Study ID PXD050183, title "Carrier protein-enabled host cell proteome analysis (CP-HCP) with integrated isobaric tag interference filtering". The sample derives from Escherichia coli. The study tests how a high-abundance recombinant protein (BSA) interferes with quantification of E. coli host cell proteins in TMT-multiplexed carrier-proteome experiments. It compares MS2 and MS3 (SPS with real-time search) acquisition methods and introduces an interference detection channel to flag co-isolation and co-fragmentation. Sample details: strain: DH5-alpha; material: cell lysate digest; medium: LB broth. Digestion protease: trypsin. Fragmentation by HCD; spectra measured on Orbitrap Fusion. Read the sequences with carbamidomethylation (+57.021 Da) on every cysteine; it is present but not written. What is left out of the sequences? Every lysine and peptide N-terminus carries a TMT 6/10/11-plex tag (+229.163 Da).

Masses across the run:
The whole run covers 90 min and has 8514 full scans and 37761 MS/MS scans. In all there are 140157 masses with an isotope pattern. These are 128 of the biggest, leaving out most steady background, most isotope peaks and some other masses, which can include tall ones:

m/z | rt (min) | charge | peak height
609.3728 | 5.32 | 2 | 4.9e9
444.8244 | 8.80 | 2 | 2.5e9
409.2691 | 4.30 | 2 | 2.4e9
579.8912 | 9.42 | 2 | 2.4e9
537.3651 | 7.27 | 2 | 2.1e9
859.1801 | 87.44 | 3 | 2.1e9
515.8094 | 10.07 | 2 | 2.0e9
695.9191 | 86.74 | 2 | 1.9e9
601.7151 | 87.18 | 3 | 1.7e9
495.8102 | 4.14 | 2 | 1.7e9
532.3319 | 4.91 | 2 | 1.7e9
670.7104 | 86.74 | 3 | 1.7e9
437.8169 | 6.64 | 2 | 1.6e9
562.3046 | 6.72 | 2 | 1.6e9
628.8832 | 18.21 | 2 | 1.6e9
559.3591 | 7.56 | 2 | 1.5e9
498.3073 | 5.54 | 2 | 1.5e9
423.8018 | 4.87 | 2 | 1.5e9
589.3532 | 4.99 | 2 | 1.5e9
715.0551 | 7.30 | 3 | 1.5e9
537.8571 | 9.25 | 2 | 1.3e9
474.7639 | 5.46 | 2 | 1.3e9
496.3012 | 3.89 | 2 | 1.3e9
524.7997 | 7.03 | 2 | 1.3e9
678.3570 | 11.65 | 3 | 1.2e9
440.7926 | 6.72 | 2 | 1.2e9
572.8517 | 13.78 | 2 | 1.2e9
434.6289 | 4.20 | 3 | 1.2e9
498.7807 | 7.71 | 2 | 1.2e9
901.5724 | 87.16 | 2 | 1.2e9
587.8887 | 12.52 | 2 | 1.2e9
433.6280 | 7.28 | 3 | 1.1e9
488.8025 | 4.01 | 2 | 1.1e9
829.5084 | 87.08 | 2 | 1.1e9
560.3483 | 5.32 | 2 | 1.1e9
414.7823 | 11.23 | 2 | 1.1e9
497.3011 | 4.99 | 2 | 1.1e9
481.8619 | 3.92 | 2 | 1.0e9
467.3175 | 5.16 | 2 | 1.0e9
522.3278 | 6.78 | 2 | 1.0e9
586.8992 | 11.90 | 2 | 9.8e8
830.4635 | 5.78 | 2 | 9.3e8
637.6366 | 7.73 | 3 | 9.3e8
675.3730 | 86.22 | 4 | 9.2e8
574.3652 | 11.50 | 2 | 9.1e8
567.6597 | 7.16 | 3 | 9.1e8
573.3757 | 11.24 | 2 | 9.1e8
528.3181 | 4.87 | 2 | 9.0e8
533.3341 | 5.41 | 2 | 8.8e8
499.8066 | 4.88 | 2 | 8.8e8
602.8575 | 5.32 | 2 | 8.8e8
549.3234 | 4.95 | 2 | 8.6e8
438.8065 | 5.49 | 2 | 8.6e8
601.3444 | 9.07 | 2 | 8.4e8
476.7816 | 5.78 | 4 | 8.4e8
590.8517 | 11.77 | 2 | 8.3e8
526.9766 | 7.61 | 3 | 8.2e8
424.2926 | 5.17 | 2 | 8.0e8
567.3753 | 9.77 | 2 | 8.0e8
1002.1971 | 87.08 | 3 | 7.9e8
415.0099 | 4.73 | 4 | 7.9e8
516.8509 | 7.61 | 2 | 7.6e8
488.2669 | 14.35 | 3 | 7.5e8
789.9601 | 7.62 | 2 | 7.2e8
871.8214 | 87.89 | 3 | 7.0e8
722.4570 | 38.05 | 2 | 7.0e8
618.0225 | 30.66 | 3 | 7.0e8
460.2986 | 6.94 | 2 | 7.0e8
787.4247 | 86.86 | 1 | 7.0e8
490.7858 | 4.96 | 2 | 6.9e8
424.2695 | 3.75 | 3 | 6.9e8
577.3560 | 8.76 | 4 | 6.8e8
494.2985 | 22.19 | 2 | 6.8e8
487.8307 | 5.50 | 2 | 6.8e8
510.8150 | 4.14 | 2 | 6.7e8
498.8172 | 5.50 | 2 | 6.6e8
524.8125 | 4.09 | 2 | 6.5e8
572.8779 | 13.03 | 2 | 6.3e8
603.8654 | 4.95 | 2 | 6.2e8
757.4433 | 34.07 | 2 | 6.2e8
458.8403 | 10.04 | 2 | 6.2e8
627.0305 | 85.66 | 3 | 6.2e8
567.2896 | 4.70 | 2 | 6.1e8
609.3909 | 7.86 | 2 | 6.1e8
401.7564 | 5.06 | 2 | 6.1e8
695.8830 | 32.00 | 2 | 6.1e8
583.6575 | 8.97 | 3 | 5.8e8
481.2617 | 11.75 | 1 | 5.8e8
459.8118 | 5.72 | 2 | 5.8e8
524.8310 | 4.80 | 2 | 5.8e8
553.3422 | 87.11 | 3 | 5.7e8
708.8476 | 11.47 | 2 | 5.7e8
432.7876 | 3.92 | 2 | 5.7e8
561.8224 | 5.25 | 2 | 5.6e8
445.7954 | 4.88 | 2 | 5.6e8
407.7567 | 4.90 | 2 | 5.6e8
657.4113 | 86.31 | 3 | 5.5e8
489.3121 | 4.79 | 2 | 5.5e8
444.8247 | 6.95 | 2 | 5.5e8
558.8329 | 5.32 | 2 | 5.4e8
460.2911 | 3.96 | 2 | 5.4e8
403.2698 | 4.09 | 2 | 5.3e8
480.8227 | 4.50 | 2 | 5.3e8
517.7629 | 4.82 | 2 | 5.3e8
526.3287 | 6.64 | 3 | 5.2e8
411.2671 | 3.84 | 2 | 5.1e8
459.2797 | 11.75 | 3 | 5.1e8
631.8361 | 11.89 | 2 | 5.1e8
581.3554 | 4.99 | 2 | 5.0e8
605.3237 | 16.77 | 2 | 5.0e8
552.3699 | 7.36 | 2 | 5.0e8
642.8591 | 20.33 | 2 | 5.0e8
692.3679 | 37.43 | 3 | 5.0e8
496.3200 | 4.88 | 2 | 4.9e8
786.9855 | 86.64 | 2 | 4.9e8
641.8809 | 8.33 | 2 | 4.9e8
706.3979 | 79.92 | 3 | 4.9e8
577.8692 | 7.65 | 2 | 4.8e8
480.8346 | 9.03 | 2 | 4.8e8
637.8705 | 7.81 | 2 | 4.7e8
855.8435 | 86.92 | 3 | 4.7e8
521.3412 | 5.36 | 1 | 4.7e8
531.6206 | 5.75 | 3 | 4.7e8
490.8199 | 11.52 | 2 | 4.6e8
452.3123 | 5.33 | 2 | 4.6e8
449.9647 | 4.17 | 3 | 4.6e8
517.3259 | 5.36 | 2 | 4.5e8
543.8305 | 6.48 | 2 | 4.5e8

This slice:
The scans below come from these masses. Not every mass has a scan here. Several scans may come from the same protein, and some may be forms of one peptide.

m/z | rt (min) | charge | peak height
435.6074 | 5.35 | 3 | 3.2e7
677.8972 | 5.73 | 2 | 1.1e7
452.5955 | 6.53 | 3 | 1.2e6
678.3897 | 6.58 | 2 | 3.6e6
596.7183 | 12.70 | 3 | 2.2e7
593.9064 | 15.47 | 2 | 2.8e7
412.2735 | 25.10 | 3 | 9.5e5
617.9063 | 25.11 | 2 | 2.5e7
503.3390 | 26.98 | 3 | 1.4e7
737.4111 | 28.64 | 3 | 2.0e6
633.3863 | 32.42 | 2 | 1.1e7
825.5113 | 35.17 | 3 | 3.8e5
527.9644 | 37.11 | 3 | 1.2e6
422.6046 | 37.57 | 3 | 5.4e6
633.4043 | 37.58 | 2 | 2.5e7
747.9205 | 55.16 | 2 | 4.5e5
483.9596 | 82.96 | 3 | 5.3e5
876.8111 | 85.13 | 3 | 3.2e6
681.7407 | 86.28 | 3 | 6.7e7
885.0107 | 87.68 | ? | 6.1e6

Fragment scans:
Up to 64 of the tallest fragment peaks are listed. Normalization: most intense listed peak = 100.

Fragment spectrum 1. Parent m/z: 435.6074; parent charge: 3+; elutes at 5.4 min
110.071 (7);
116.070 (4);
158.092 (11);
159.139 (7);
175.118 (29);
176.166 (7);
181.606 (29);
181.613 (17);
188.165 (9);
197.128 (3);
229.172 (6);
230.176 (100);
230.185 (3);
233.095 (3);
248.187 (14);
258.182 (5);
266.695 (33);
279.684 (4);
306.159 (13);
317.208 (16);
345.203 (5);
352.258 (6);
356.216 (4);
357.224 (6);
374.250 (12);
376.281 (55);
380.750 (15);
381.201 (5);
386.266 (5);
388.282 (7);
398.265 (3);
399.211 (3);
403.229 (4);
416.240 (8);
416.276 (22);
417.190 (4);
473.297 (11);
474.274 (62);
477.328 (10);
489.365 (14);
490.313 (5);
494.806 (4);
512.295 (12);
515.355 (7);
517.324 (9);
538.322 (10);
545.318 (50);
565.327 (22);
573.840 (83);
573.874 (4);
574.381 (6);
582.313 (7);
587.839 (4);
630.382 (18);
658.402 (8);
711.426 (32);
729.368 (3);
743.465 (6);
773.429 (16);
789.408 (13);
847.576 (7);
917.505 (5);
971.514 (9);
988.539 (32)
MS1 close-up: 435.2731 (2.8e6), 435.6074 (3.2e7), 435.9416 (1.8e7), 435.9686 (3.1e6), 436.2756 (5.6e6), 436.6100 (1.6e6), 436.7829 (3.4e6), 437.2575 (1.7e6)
Likeliest peptide: SVEIDRK 99%
What each peak is: 376.28 (y1+); 266.70 (y2++); 380.75 (y4++); 494.81 (y6++); 317.21 (b1+); 416.28 (b2+); 545.32 (b3+); 658.40 (b4+); 773.43 (b5+); 515.36 (y2-NH3+); 258.18 (y2-NH3++); 630.38 (y3-NH3+); 743.47 (y4-NH3+); 398.27 (b2-H2O+); 388.28 (a2+); 517.32 (a3+)

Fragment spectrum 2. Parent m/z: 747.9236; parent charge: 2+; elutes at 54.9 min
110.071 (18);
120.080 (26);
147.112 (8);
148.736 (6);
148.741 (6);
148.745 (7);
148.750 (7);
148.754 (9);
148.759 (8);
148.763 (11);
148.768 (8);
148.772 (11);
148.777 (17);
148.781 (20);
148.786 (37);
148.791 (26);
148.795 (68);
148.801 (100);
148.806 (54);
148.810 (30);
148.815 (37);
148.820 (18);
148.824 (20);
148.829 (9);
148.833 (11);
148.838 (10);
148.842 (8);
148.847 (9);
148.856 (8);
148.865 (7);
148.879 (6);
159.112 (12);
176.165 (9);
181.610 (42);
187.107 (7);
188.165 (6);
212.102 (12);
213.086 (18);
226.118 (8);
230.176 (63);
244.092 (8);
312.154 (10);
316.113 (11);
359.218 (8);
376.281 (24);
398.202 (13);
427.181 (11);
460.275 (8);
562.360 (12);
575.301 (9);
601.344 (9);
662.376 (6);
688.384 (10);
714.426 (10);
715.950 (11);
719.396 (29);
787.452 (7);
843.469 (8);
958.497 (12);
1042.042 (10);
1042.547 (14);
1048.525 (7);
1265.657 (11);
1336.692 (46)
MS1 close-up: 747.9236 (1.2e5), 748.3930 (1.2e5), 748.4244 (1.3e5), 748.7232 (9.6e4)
Likeliest peptide: no reliable match

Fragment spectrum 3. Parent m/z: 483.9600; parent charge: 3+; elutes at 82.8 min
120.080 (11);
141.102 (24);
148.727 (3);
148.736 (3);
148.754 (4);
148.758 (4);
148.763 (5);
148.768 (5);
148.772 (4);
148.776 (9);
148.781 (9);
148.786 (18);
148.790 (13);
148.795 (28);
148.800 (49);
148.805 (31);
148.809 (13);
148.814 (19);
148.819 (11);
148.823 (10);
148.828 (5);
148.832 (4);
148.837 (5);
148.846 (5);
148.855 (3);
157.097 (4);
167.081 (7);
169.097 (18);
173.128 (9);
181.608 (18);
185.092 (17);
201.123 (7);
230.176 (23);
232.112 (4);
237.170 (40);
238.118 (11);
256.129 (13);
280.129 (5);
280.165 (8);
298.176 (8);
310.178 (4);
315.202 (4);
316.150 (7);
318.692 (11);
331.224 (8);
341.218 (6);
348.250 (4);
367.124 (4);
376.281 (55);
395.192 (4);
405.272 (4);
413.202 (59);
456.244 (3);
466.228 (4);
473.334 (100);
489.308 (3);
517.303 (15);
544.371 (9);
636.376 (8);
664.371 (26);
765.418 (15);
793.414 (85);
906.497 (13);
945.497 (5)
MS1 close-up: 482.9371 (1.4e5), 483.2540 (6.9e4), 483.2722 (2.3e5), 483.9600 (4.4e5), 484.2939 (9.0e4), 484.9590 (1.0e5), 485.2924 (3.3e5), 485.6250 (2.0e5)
Likeliest peptide: TWFELAPK 99%
What each peak is: 376.28 (y1+); 473.33 (y2+); 237.17 (y2++); 544.37 (y3+); 331.22 (b1+); 517.30 (b2+); 664.37 (b3+); 793.41 (b4+); 906.50 (b5+); 489.31 (a2+); 636.38 (a3+); 765.42 (a4+); 120.08 (F immonium)

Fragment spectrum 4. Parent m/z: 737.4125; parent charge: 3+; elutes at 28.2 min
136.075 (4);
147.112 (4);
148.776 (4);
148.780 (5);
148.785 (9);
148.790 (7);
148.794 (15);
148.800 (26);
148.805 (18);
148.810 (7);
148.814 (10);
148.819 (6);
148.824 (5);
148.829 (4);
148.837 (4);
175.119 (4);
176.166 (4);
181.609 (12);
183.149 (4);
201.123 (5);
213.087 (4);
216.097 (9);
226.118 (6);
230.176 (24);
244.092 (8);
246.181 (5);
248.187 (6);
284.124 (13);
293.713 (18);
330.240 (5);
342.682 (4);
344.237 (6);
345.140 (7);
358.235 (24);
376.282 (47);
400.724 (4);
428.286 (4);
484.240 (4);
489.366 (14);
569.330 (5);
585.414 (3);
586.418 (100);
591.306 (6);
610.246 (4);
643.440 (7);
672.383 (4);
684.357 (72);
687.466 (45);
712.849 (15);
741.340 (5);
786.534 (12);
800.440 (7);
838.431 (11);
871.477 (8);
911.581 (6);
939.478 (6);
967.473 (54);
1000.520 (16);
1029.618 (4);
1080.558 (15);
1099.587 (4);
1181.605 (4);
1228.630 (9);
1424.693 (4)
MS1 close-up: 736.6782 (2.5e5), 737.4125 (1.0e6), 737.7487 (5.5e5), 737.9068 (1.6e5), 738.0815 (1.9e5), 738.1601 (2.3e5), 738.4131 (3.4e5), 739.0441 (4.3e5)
Likeliest peptide: QPNDPGEITNEVTPIK 99%
What each peak is: 376.28 (y1+); 489.37 (y2+); 586.42 (y3+); 293.71 (y3++); 687.47 (y4+); 344.24 (y4++); 786.53 (y5+); 1029.62 (y7+); 358.24 (b1+); 569.33 (b3+); 684.36 (b4+); 838.43 (b6+); 967.47 (b7+); 1080.56 (b8+); 1181.61 (b9+); 1424.69 (b11+); 330.24 (a1+); 939.48 (a7+); 201.12 (int(VT)); 213.09 (int(DP)); 216.10 (int(TN)); 244.09 (int(NE))

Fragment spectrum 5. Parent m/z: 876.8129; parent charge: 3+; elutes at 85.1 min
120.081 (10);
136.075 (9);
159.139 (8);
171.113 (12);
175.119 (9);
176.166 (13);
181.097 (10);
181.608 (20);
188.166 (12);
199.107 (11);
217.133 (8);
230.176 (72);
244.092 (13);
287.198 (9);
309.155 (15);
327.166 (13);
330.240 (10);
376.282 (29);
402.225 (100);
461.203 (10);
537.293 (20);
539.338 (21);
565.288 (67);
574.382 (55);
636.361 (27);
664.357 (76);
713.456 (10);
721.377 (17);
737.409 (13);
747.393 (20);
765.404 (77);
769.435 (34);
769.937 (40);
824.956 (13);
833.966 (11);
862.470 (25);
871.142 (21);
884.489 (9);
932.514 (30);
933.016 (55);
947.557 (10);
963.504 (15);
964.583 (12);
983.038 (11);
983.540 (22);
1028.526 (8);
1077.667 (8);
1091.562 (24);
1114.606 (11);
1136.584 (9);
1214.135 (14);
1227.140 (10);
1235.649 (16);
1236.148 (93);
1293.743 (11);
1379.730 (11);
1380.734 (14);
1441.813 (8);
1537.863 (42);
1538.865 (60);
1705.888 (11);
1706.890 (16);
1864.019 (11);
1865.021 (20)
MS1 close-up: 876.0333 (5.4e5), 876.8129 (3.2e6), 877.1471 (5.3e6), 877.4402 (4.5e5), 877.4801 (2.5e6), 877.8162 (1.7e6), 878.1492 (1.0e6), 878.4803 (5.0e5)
Likeliest peptide: GDYVTPTQPFSELSFRPTK 99%
What each peak is: 376.28 (y1+); 574.38 (y3+); 964.58 (y6+); 1077.67 (y7+); 539.34 (y7++); 1293.74 (y9+); 1537.86 (y11+); 769.44 (y11++); 1864.02 (y14+); 932.51 (y14++); 983.04 (y15++); 287.20 (b1+); 402.23 (b2+); 565.29 (b3+); 664.36 (b4+); 765.40 (b5+); 963.50 (b7+); 1091.56 (b8+); 713.46 (y4-NH3+); 947.56 (y6-NH3+); 824.96 (y12-NH3++); 747.39 (b5-H2O+); 537.29 (a3+); 636.36 (a4+); 737.41 (a5+); 871.14 (precursor-NH3+++); 171.11 (int(TP-CO)); 181.10 (int(TP-H2O)); 199.11 (int(TP)); 309.16 (int(PTQ-H2O)); 327.17 (int(PTQ)); 461.20 (int(PFSE)); 120.08 (F immonium); 136.08 (Y immonium); 769.94 (y11++ iso1); 933.02 (y14++ iso1); 983.54 (y15++ iso1); 1538.87 (y11+ iso1); 1865.02 (y14+ iso1)

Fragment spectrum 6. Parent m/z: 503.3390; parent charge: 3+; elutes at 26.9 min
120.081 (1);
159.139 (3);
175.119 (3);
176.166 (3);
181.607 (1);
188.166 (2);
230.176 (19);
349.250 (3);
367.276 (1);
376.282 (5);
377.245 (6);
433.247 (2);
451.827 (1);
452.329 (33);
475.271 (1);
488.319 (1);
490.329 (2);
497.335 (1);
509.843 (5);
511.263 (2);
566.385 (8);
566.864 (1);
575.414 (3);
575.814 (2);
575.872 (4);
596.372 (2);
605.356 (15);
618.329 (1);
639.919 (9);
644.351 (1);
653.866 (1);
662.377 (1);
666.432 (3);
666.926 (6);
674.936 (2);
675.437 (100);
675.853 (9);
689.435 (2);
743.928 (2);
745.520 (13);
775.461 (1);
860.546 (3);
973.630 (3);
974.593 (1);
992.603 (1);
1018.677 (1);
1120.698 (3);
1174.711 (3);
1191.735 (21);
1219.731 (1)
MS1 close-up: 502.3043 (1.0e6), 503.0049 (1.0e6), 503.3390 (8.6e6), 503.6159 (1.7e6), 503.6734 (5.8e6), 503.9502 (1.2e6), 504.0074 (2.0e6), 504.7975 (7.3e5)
Likeliest peptide: FIN[Deamidated]GLKK 99%
What each peak is: 376.28 (y1+); 367.28 (y2++); 452.33 (y4++); 1018.68 (y5+); 509.84 (y5++); 566.39 (y6++); 377.25 (b1+); 490.33 (b2+); 605.36 (b3+); 662.38 (b4+); 775.46 (b5+); 566.86 (b6++); 349.25 (a1+); 497.34 (precursor-H2O+++); 120.08 (F immonium)

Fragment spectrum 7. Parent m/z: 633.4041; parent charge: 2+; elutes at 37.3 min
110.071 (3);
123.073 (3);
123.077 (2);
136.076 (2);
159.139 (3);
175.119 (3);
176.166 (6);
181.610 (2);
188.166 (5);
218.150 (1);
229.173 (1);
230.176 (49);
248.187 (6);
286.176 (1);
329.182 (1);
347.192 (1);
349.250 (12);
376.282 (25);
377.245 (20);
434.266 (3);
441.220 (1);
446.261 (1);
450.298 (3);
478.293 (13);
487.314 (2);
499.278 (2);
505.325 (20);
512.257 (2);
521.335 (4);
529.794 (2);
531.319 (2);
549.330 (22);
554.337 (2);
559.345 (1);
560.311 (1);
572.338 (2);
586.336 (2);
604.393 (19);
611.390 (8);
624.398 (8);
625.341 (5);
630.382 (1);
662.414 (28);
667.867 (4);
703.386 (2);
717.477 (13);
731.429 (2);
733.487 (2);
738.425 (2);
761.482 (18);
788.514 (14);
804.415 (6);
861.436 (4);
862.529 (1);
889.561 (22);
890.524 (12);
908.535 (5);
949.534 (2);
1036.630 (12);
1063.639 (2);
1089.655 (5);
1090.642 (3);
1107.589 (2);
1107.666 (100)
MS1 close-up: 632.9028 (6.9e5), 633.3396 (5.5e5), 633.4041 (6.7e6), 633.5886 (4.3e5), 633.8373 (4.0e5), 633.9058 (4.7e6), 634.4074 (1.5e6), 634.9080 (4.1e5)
Likeliest peptide: FTALVEK 99%
What each peak is: 376.28 (y1+); 505.33 (y2+); 604.39 (y3+); 717.48 (y4+); 788.51 (y5+); 889.56 (y6+); 377.25 (b1+); 478.29 (b2+); 549.33 (b3+); 662.41 (b4+); 761.48 (b5+); 890.52 (b6+); 487.31 (y2-H2O+); 531.32 (b3-H2O+); 349.25 (a1+); 450.30 (a2+); 521.34 (a3+); 733.49 (a5+); 862.53 (a6+); 624.40 (precursor-H2O++)

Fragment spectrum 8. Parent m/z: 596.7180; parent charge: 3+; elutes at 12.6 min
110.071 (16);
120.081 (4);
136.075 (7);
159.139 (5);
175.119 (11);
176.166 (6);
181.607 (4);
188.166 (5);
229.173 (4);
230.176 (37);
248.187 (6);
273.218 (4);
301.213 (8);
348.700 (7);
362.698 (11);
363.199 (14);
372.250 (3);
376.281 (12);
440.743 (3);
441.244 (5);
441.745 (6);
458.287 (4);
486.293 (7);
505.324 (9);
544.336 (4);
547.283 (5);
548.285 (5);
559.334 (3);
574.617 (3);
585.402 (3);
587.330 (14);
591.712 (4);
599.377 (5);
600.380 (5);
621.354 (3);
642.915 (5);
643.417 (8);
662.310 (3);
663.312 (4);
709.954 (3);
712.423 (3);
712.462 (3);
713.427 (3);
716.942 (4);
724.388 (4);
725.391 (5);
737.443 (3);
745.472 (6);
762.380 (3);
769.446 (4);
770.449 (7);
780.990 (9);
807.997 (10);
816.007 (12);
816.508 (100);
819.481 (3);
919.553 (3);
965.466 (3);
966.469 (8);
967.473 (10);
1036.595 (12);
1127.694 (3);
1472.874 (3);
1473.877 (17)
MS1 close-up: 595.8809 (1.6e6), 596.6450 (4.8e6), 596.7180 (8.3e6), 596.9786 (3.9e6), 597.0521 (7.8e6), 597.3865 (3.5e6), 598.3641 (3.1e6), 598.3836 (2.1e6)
Likeliest peptide: AANIIVKDEK 90%
What each peak is: 376.28 (y1+); 505.32 (y2+); 301.21 (b1+); 372.25 (b2+); 486.29 (b3+); 599.38 (b4+); 712.46 (b5+); 642.92 (y7-H2O++); 643.42 (y7-NH3++); 273.22 (a1+)

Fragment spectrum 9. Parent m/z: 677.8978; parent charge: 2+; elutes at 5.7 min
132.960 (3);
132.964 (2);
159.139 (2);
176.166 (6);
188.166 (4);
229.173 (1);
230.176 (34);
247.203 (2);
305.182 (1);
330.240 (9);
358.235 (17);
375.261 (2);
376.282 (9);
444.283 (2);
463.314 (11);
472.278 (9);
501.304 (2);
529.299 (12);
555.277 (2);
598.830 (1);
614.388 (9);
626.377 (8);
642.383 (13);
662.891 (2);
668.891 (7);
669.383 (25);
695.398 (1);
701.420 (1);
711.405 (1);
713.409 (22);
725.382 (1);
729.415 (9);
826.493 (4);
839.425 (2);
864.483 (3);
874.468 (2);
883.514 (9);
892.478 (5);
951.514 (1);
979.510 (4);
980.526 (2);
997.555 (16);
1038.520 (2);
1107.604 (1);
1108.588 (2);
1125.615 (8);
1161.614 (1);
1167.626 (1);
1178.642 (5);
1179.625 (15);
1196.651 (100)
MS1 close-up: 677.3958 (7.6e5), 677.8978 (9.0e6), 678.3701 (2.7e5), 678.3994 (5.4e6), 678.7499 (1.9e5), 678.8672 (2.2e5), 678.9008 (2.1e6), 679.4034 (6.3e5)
Likeliest peptide: QNGISYSK 99%
What each peak is: 376.28 (y1+); 463.31 (y2+); 626.38 (y3+); 713.41 (y4+); 826.49 (y5+); 883.51 (y6+); 997.56 (y7+); 358.24 (b1+); 472.28 (b2+); 529.30 (b3+); 642.38 (b4+); 729.42 (b5+); 892.48 (b6+); 979.51 (b7+); 695.40 (y4-H2O+); 980.53 (y7-NH3+); 711.41 (b5-H2O+); 874.47 (b6-H2O+); 330.24 (a1+); 444.28 (a2+); 501.30 (a3+); 614.39 (a4+); 701.42 (a5+); 864.48 (a6+); 951.51 (a7+); 668.89 (precursor-H2O++); 669.38 (precursor-NH3++)

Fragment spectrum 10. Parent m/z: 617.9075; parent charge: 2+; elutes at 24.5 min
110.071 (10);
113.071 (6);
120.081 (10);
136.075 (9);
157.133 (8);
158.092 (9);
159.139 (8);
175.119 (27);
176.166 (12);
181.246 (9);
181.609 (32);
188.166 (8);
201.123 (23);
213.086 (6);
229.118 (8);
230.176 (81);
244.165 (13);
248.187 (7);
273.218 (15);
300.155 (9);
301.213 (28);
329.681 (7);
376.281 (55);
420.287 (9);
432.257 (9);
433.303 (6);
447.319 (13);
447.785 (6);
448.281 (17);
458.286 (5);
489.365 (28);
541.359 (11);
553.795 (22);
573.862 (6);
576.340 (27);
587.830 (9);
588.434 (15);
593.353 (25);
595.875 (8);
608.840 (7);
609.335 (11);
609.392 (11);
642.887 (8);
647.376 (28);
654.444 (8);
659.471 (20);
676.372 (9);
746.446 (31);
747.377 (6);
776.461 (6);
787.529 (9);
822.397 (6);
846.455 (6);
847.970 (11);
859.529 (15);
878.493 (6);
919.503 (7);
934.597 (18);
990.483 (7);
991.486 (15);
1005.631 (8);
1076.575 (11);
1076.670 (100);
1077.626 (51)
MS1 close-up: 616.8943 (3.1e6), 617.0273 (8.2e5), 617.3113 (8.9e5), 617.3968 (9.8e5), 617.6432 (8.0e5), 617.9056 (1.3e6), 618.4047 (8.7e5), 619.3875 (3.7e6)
Likeliest peptide: AFQAVIK 99%
What each peak is: 376.28 (y1+); 489.37 (y2+); 588.43 (y3+); 659.47 (y4+); 787.53 (y5+); 934.60 (y6+); 301.21 (b1+); 448.28 (b2+); 576.34 (b3+); 647.38 (b4+); 746.45 (b5+); 859.53 (b6+); 273.22 (a1+); 420.29 (a2+); 609.39 (precursor-NH3++); 120.08 (F immonium)

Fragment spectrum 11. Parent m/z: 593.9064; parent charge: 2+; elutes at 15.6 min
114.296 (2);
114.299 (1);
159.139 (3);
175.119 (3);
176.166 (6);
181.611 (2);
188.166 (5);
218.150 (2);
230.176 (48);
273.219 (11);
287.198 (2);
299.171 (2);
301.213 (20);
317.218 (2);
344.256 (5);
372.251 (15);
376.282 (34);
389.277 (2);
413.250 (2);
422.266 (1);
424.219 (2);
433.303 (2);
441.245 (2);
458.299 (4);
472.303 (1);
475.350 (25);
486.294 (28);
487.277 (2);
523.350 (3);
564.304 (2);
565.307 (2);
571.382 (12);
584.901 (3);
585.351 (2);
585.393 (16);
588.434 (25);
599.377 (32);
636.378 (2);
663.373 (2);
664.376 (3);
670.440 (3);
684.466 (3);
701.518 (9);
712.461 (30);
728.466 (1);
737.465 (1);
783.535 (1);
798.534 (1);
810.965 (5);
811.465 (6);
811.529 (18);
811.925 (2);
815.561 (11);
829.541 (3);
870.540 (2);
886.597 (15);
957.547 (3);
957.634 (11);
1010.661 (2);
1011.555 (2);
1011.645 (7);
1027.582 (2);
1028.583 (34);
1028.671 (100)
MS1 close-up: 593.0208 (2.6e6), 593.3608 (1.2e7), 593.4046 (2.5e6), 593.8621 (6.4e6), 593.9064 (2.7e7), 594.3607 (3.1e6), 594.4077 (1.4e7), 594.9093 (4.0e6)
Relative to scan 8, the neutral mass is about 601.33 Da lighter. Recurring here: scan 8's b1+, b2+, b3+, b4+, b5+ and y1+.
Likeliest peptide: AANIIVK 99%
What each peak is: 376.28 (y1+); 475.35 (y2+); 588.43 (y3+); 701.52 (y4+); 815.56 (y5+); 886.60 (y6+); 301.21 (b1+); 372.25 (b2+); 486.29 (b3+); 599.38 (b4+); 712.46 (b5+); 811.53 (b6+); 798.53 (y5-NH3+); 273.22 (a1+); 344.26 (a2+); 458.30 (a3+); 571.38 (a4+); 684.47 (a5+); 783.54 (a6+); 584.90 (precursor-H2O++); 585.39 (precursor-NH3++)

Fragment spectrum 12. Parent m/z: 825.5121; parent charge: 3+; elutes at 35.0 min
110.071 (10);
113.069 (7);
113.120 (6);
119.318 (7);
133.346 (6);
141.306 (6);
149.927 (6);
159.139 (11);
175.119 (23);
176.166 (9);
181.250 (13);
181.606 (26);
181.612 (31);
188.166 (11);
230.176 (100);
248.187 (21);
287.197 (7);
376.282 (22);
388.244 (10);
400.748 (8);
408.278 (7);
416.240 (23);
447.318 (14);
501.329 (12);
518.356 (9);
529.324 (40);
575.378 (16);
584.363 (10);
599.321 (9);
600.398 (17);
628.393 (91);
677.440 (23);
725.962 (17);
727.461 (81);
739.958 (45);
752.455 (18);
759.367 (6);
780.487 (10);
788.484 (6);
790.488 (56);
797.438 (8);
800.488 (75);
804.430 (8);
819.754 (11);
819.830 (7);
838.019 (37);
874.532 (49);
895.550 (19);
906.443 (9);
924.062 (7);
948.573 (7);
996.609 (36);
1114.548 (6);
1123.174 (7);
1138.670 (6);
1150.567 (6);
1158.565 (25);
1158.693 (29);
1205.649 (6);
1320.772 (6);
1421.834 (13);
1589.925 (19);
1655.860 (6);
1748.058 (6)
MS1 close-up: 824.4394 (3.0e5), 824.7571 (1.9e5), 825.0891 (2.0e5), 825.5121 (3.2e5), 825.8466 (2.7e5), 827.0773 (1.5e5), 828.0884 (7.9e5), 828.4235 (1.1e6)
Likeliest peptide: GELVVPAPEKPVPQGAAK 99%
What each peak is: 376.28 (y1+); 447.32 (y2+); 518.36 (y3+); 575.38 (y4+); 800.49 (y6+); 400.75 (y6++); 996.61 (y8+); 677.44 (y9++); 790.49 (y11++); 1748.06 (y13+); 874.53 (y13++); 924.06 (y14++); 416.24 (b2+); 529.32 (b3+); 628.39 (b4+); 727.46 (b5+); 895.55 (b7+); 739.96 (b10++); 788.48 (b11++); 838.02 (b12++); 388.24 (a2+); 501.33 (a3+); 600.40 (a4+); 819.83 (precursor-NH3+++); 584.36 (int(PEK)); 752.46 (int(PAPEK)); 780.49 (int(PEKPV))

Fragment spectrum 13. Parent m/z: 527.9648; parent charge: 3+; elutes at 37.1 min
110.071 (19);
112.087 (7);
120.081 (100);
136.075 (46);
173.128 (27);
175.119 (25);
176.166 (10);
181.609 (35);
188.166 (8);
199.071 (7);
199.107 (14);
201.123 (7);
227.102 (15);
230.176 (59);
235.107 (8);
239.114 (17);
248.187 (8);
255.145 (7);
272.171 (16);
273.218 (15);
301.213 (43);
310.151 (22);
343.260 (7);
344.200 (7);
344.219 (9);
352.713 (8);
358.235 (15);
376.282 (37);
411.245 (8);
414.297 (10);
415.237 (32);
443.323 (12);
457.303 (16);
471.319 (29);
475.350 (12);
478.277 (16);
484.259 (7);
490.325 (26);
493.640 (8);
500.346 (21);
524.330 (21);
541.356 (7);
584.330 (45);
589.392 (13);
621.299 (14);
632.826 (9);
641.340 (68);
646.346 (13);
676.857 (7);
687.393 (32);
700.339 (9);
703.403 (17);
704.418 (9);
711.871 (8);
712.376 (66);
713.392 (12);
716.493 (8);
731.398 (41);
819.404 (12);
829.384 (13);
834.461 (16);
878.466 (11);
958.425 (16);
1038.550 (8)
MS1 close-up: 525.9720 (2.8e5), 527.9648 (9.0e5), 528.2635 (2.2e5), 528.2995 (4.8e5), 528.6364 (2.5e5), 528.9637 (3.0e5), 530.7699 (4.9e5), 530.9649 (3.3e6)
Likeliest peptide: APEGFFYLRPR 99%
What each peak is: 175.12 (y1+); 272.17 (y2+); 541.36 (y4+); 704.42 (y5+); 352.71 (y5++); 641.34 (y10++); 584.33 (b4+); 731.40 (b5+); 878.47 (b6+); 255.15 (y2-NH3+); 411.25 (y3-NH3+); 524.33 (y4-NH3+); 687.39 (y5-NH3+); 344.20 (y5-NH3++); 834.46 (y6-NH3+); 1038.55 (y8-NH3+); 632.83 (y10-NH3++); 199.11 (int(PE-CO)); 227.10 (int(PE)); 112.09 (R-NH3 immonium); 120.08 (F immonium); 136.08 (Y immonium)

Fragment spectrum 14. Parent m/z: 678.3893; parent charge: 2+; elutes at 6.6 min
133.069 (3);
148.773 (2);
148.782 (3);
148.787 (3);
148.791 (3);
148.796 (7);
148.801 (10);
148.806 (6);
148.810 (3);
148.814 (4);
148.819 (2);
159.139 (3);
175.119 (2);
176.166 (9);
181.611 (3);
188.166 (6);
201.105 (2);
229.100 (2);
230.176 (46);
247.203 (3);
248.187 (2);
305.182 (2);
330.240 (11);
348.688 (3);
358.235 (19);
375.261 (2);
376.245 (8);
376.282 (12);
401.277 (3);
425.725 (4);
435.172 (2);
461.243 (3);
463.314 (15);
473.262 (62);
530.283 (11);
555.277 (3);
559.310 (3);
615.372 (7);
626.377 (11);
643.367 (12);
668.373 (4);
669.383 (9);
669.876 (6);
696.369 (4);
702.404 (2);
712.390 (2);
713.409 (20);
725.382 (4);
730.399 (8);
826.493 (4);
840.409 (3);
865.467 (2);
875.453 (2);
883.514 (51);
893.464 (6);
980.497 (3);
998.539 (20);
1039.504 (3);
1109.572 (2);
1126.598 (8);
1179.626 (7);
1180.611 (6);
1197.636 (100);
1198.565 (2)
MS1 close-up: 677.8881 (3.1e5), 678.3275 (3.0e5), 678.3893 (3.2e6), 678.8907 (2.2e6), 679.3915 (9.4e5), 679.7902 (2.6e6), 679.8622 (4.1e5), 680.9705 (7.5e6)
Relative to scan 9, the neutral mass is about 0.98 Da heavier. Recurring here: scan 9's b1+, y1+, y2+, y3+, y4+, y5+ and y6+. Shifted by that mass: scan 9's b2+ to 473.26, b3+ to 530.28, b4+ to 643.37, b5+ to 730.40, b6+ to 893.46.
Likeliest peptide: QN[Deamidated]GISYSK 99%
What each peak is: 376.28 (y1+); 463.31 (y2+); 626.38 (y3+); 713.41 (y4+); 826.49 (y5+); 883.51 (y6+); 998.54 (y7+); 358.24 (b1+); 473.26 (b2+); 530.28 (b3+); 643.37 (b4+); 730.40 (b5+); 893.46 (b6+); 980.50 (b7+); 712.39 (b5-H2O+); 875.45 (b6-H2O+); 330.24 (a1+); 615.37 (a4+); 702.40 (a5+); 865.47 (a6+); 669.38 (precursor-H2O++); 669.88 (precursor-NH3++)

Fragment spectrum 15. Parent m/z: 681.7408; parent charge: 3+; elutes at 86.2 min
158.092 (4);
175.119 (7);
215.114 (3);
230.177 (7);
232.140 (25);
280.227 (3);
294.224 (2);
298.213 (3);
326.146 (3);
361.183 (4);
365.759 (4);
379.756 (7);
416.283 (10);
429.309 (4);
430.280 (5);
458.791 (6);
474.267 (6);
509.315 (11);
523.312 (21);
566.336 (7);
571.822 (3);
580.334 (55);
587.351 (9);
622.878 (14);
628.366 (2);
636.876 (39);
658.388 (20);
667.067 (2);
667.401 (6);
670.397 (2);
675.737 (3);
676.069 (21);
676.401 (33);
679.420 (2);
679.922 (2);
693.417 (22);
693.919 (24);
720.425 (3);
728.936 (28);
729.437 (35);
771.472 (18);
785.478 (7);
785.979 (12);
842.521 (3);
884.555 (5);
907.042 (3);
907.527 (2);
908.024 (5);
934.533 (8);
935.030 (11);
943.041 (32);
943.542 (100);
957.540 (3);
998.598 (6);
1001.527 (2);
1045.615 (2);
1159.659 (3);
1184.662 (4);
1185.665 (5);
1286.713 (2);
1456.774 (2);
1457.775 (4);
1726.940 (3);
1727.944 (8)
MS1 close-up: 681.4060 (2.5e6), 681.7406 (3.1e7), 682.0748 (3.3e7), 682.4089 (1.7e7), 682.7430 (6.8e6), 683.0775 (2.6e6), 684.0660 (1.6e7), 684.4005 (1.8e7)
Likeliest peptide: unassigned

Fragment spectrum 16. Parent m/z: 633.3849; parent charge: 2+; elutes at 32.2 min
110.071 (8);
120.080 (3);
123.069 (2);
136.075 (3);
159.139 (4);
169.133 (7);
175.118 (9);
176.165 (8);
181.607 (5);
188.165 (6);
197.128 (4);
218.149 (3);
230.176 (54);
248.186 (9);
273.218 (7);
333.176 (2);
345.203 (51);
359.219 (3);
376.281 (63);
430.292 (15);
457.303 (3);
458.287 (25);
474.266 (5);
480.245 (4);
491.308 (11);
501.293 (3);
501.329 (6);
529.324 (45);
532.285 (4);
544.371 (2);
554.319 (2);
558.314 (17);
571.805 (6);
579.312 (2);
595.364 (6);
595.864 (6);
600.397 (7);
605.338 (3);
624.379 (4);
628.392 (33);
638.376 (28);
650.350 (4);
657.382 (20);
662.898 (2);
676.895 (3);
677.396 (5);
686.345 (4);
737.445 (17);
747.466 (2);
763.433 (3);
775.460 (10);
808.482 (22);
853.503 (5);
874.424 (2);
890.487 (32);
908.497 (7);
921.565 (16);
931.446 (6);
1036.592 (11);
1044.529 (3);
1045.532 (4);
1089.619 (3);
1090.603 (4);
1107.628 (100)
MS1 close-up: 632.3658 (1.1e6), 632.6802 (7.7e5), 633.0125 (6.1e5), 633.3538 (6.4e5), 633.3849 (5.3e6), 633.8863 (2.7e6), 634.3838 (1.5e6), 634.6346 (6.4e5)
Likeliest peptide: DIAVFDK 99%
What each peak is: 376.28 (y1+); 491.31 (y2+); 638.38 (y3+); 737.45 (y4+); 808.48 (y5+); 921.57 (y6+); 345.20 (b1+); 458.29 (b2+); 529.32 (b3+); 628.39 (b4+); 775.46 (b5+); 890.49 (b6+); 430.29 (a2+); 501.33 (a3+); 600.40 (a4+); 747.47 (a5+); 624.38 (precursor-H2O++); 120.08 (F immonium)

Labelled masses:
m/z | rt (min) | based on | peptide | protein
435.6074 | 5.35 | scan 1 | SVEIDRK | rplT
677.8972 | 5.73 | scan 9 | QNGISYSK | rplT
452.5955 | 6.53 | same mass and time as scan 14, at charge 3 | QN[Deamidated]GISYSK | rplT
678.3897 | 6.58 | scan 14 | QN[Deamidated]GISYSK | rplT
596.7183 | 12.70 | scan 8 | AANIIVKDEK | frdC
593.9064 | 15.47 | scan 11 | AANIIVK | frdC
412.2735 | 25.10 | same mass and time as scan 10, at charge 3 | AFQAVIK | rplT
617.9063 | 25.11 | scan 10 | AFQAVIK | rplT
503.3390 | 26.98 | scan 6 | FIN[Deamidated]GLKK | rplT
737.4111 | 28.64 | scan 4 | QPNDPGEITNEVTPIK | gcd
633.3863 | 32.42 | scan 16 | DIAVFDK | rplT
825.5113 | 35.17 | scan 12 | GELVVPAPEKPVPQGAAK | gcd
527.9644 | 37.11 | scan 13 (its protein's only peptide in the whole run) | APEGFFYLRPR | mukE (rests on one peptide)
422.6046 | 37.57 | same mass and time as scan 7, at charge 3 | FTALVEK | rplT
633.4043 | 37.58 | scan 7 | FTALVEK | rplT
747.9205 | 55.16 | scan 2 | not assigned | -
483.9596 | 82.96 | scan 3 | TWFELAPK | frdC
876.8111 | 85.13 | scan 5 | GDYVTPTQPFSELSFRPTK | gcd
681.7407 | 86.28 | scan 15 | not assigned | -
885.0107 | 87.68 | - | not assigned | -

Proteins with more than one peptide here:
- Scans 1, 6, 7, 9, 10, 14 and 16: 6 peptides of Large ribosomal subunit protein bL20 (rplT, P0A7L5). These scans cover residues 35-41, 71-85, 87-93, 97-103 and 106-112 of its 118 residues.
- Scans 3, 8 and 11: 3 peptides of Fumarate reductase subunit C (frdC, P0A8Q2). These scans cover residues 86-103 of its 131 residues.
- Scans 4, 5 and 12: 3 peptides of Quinoprotein glucose dehydrogenase (gcd, P15877). These scans cover residues 207-222 and 505-541 of its 796 residues.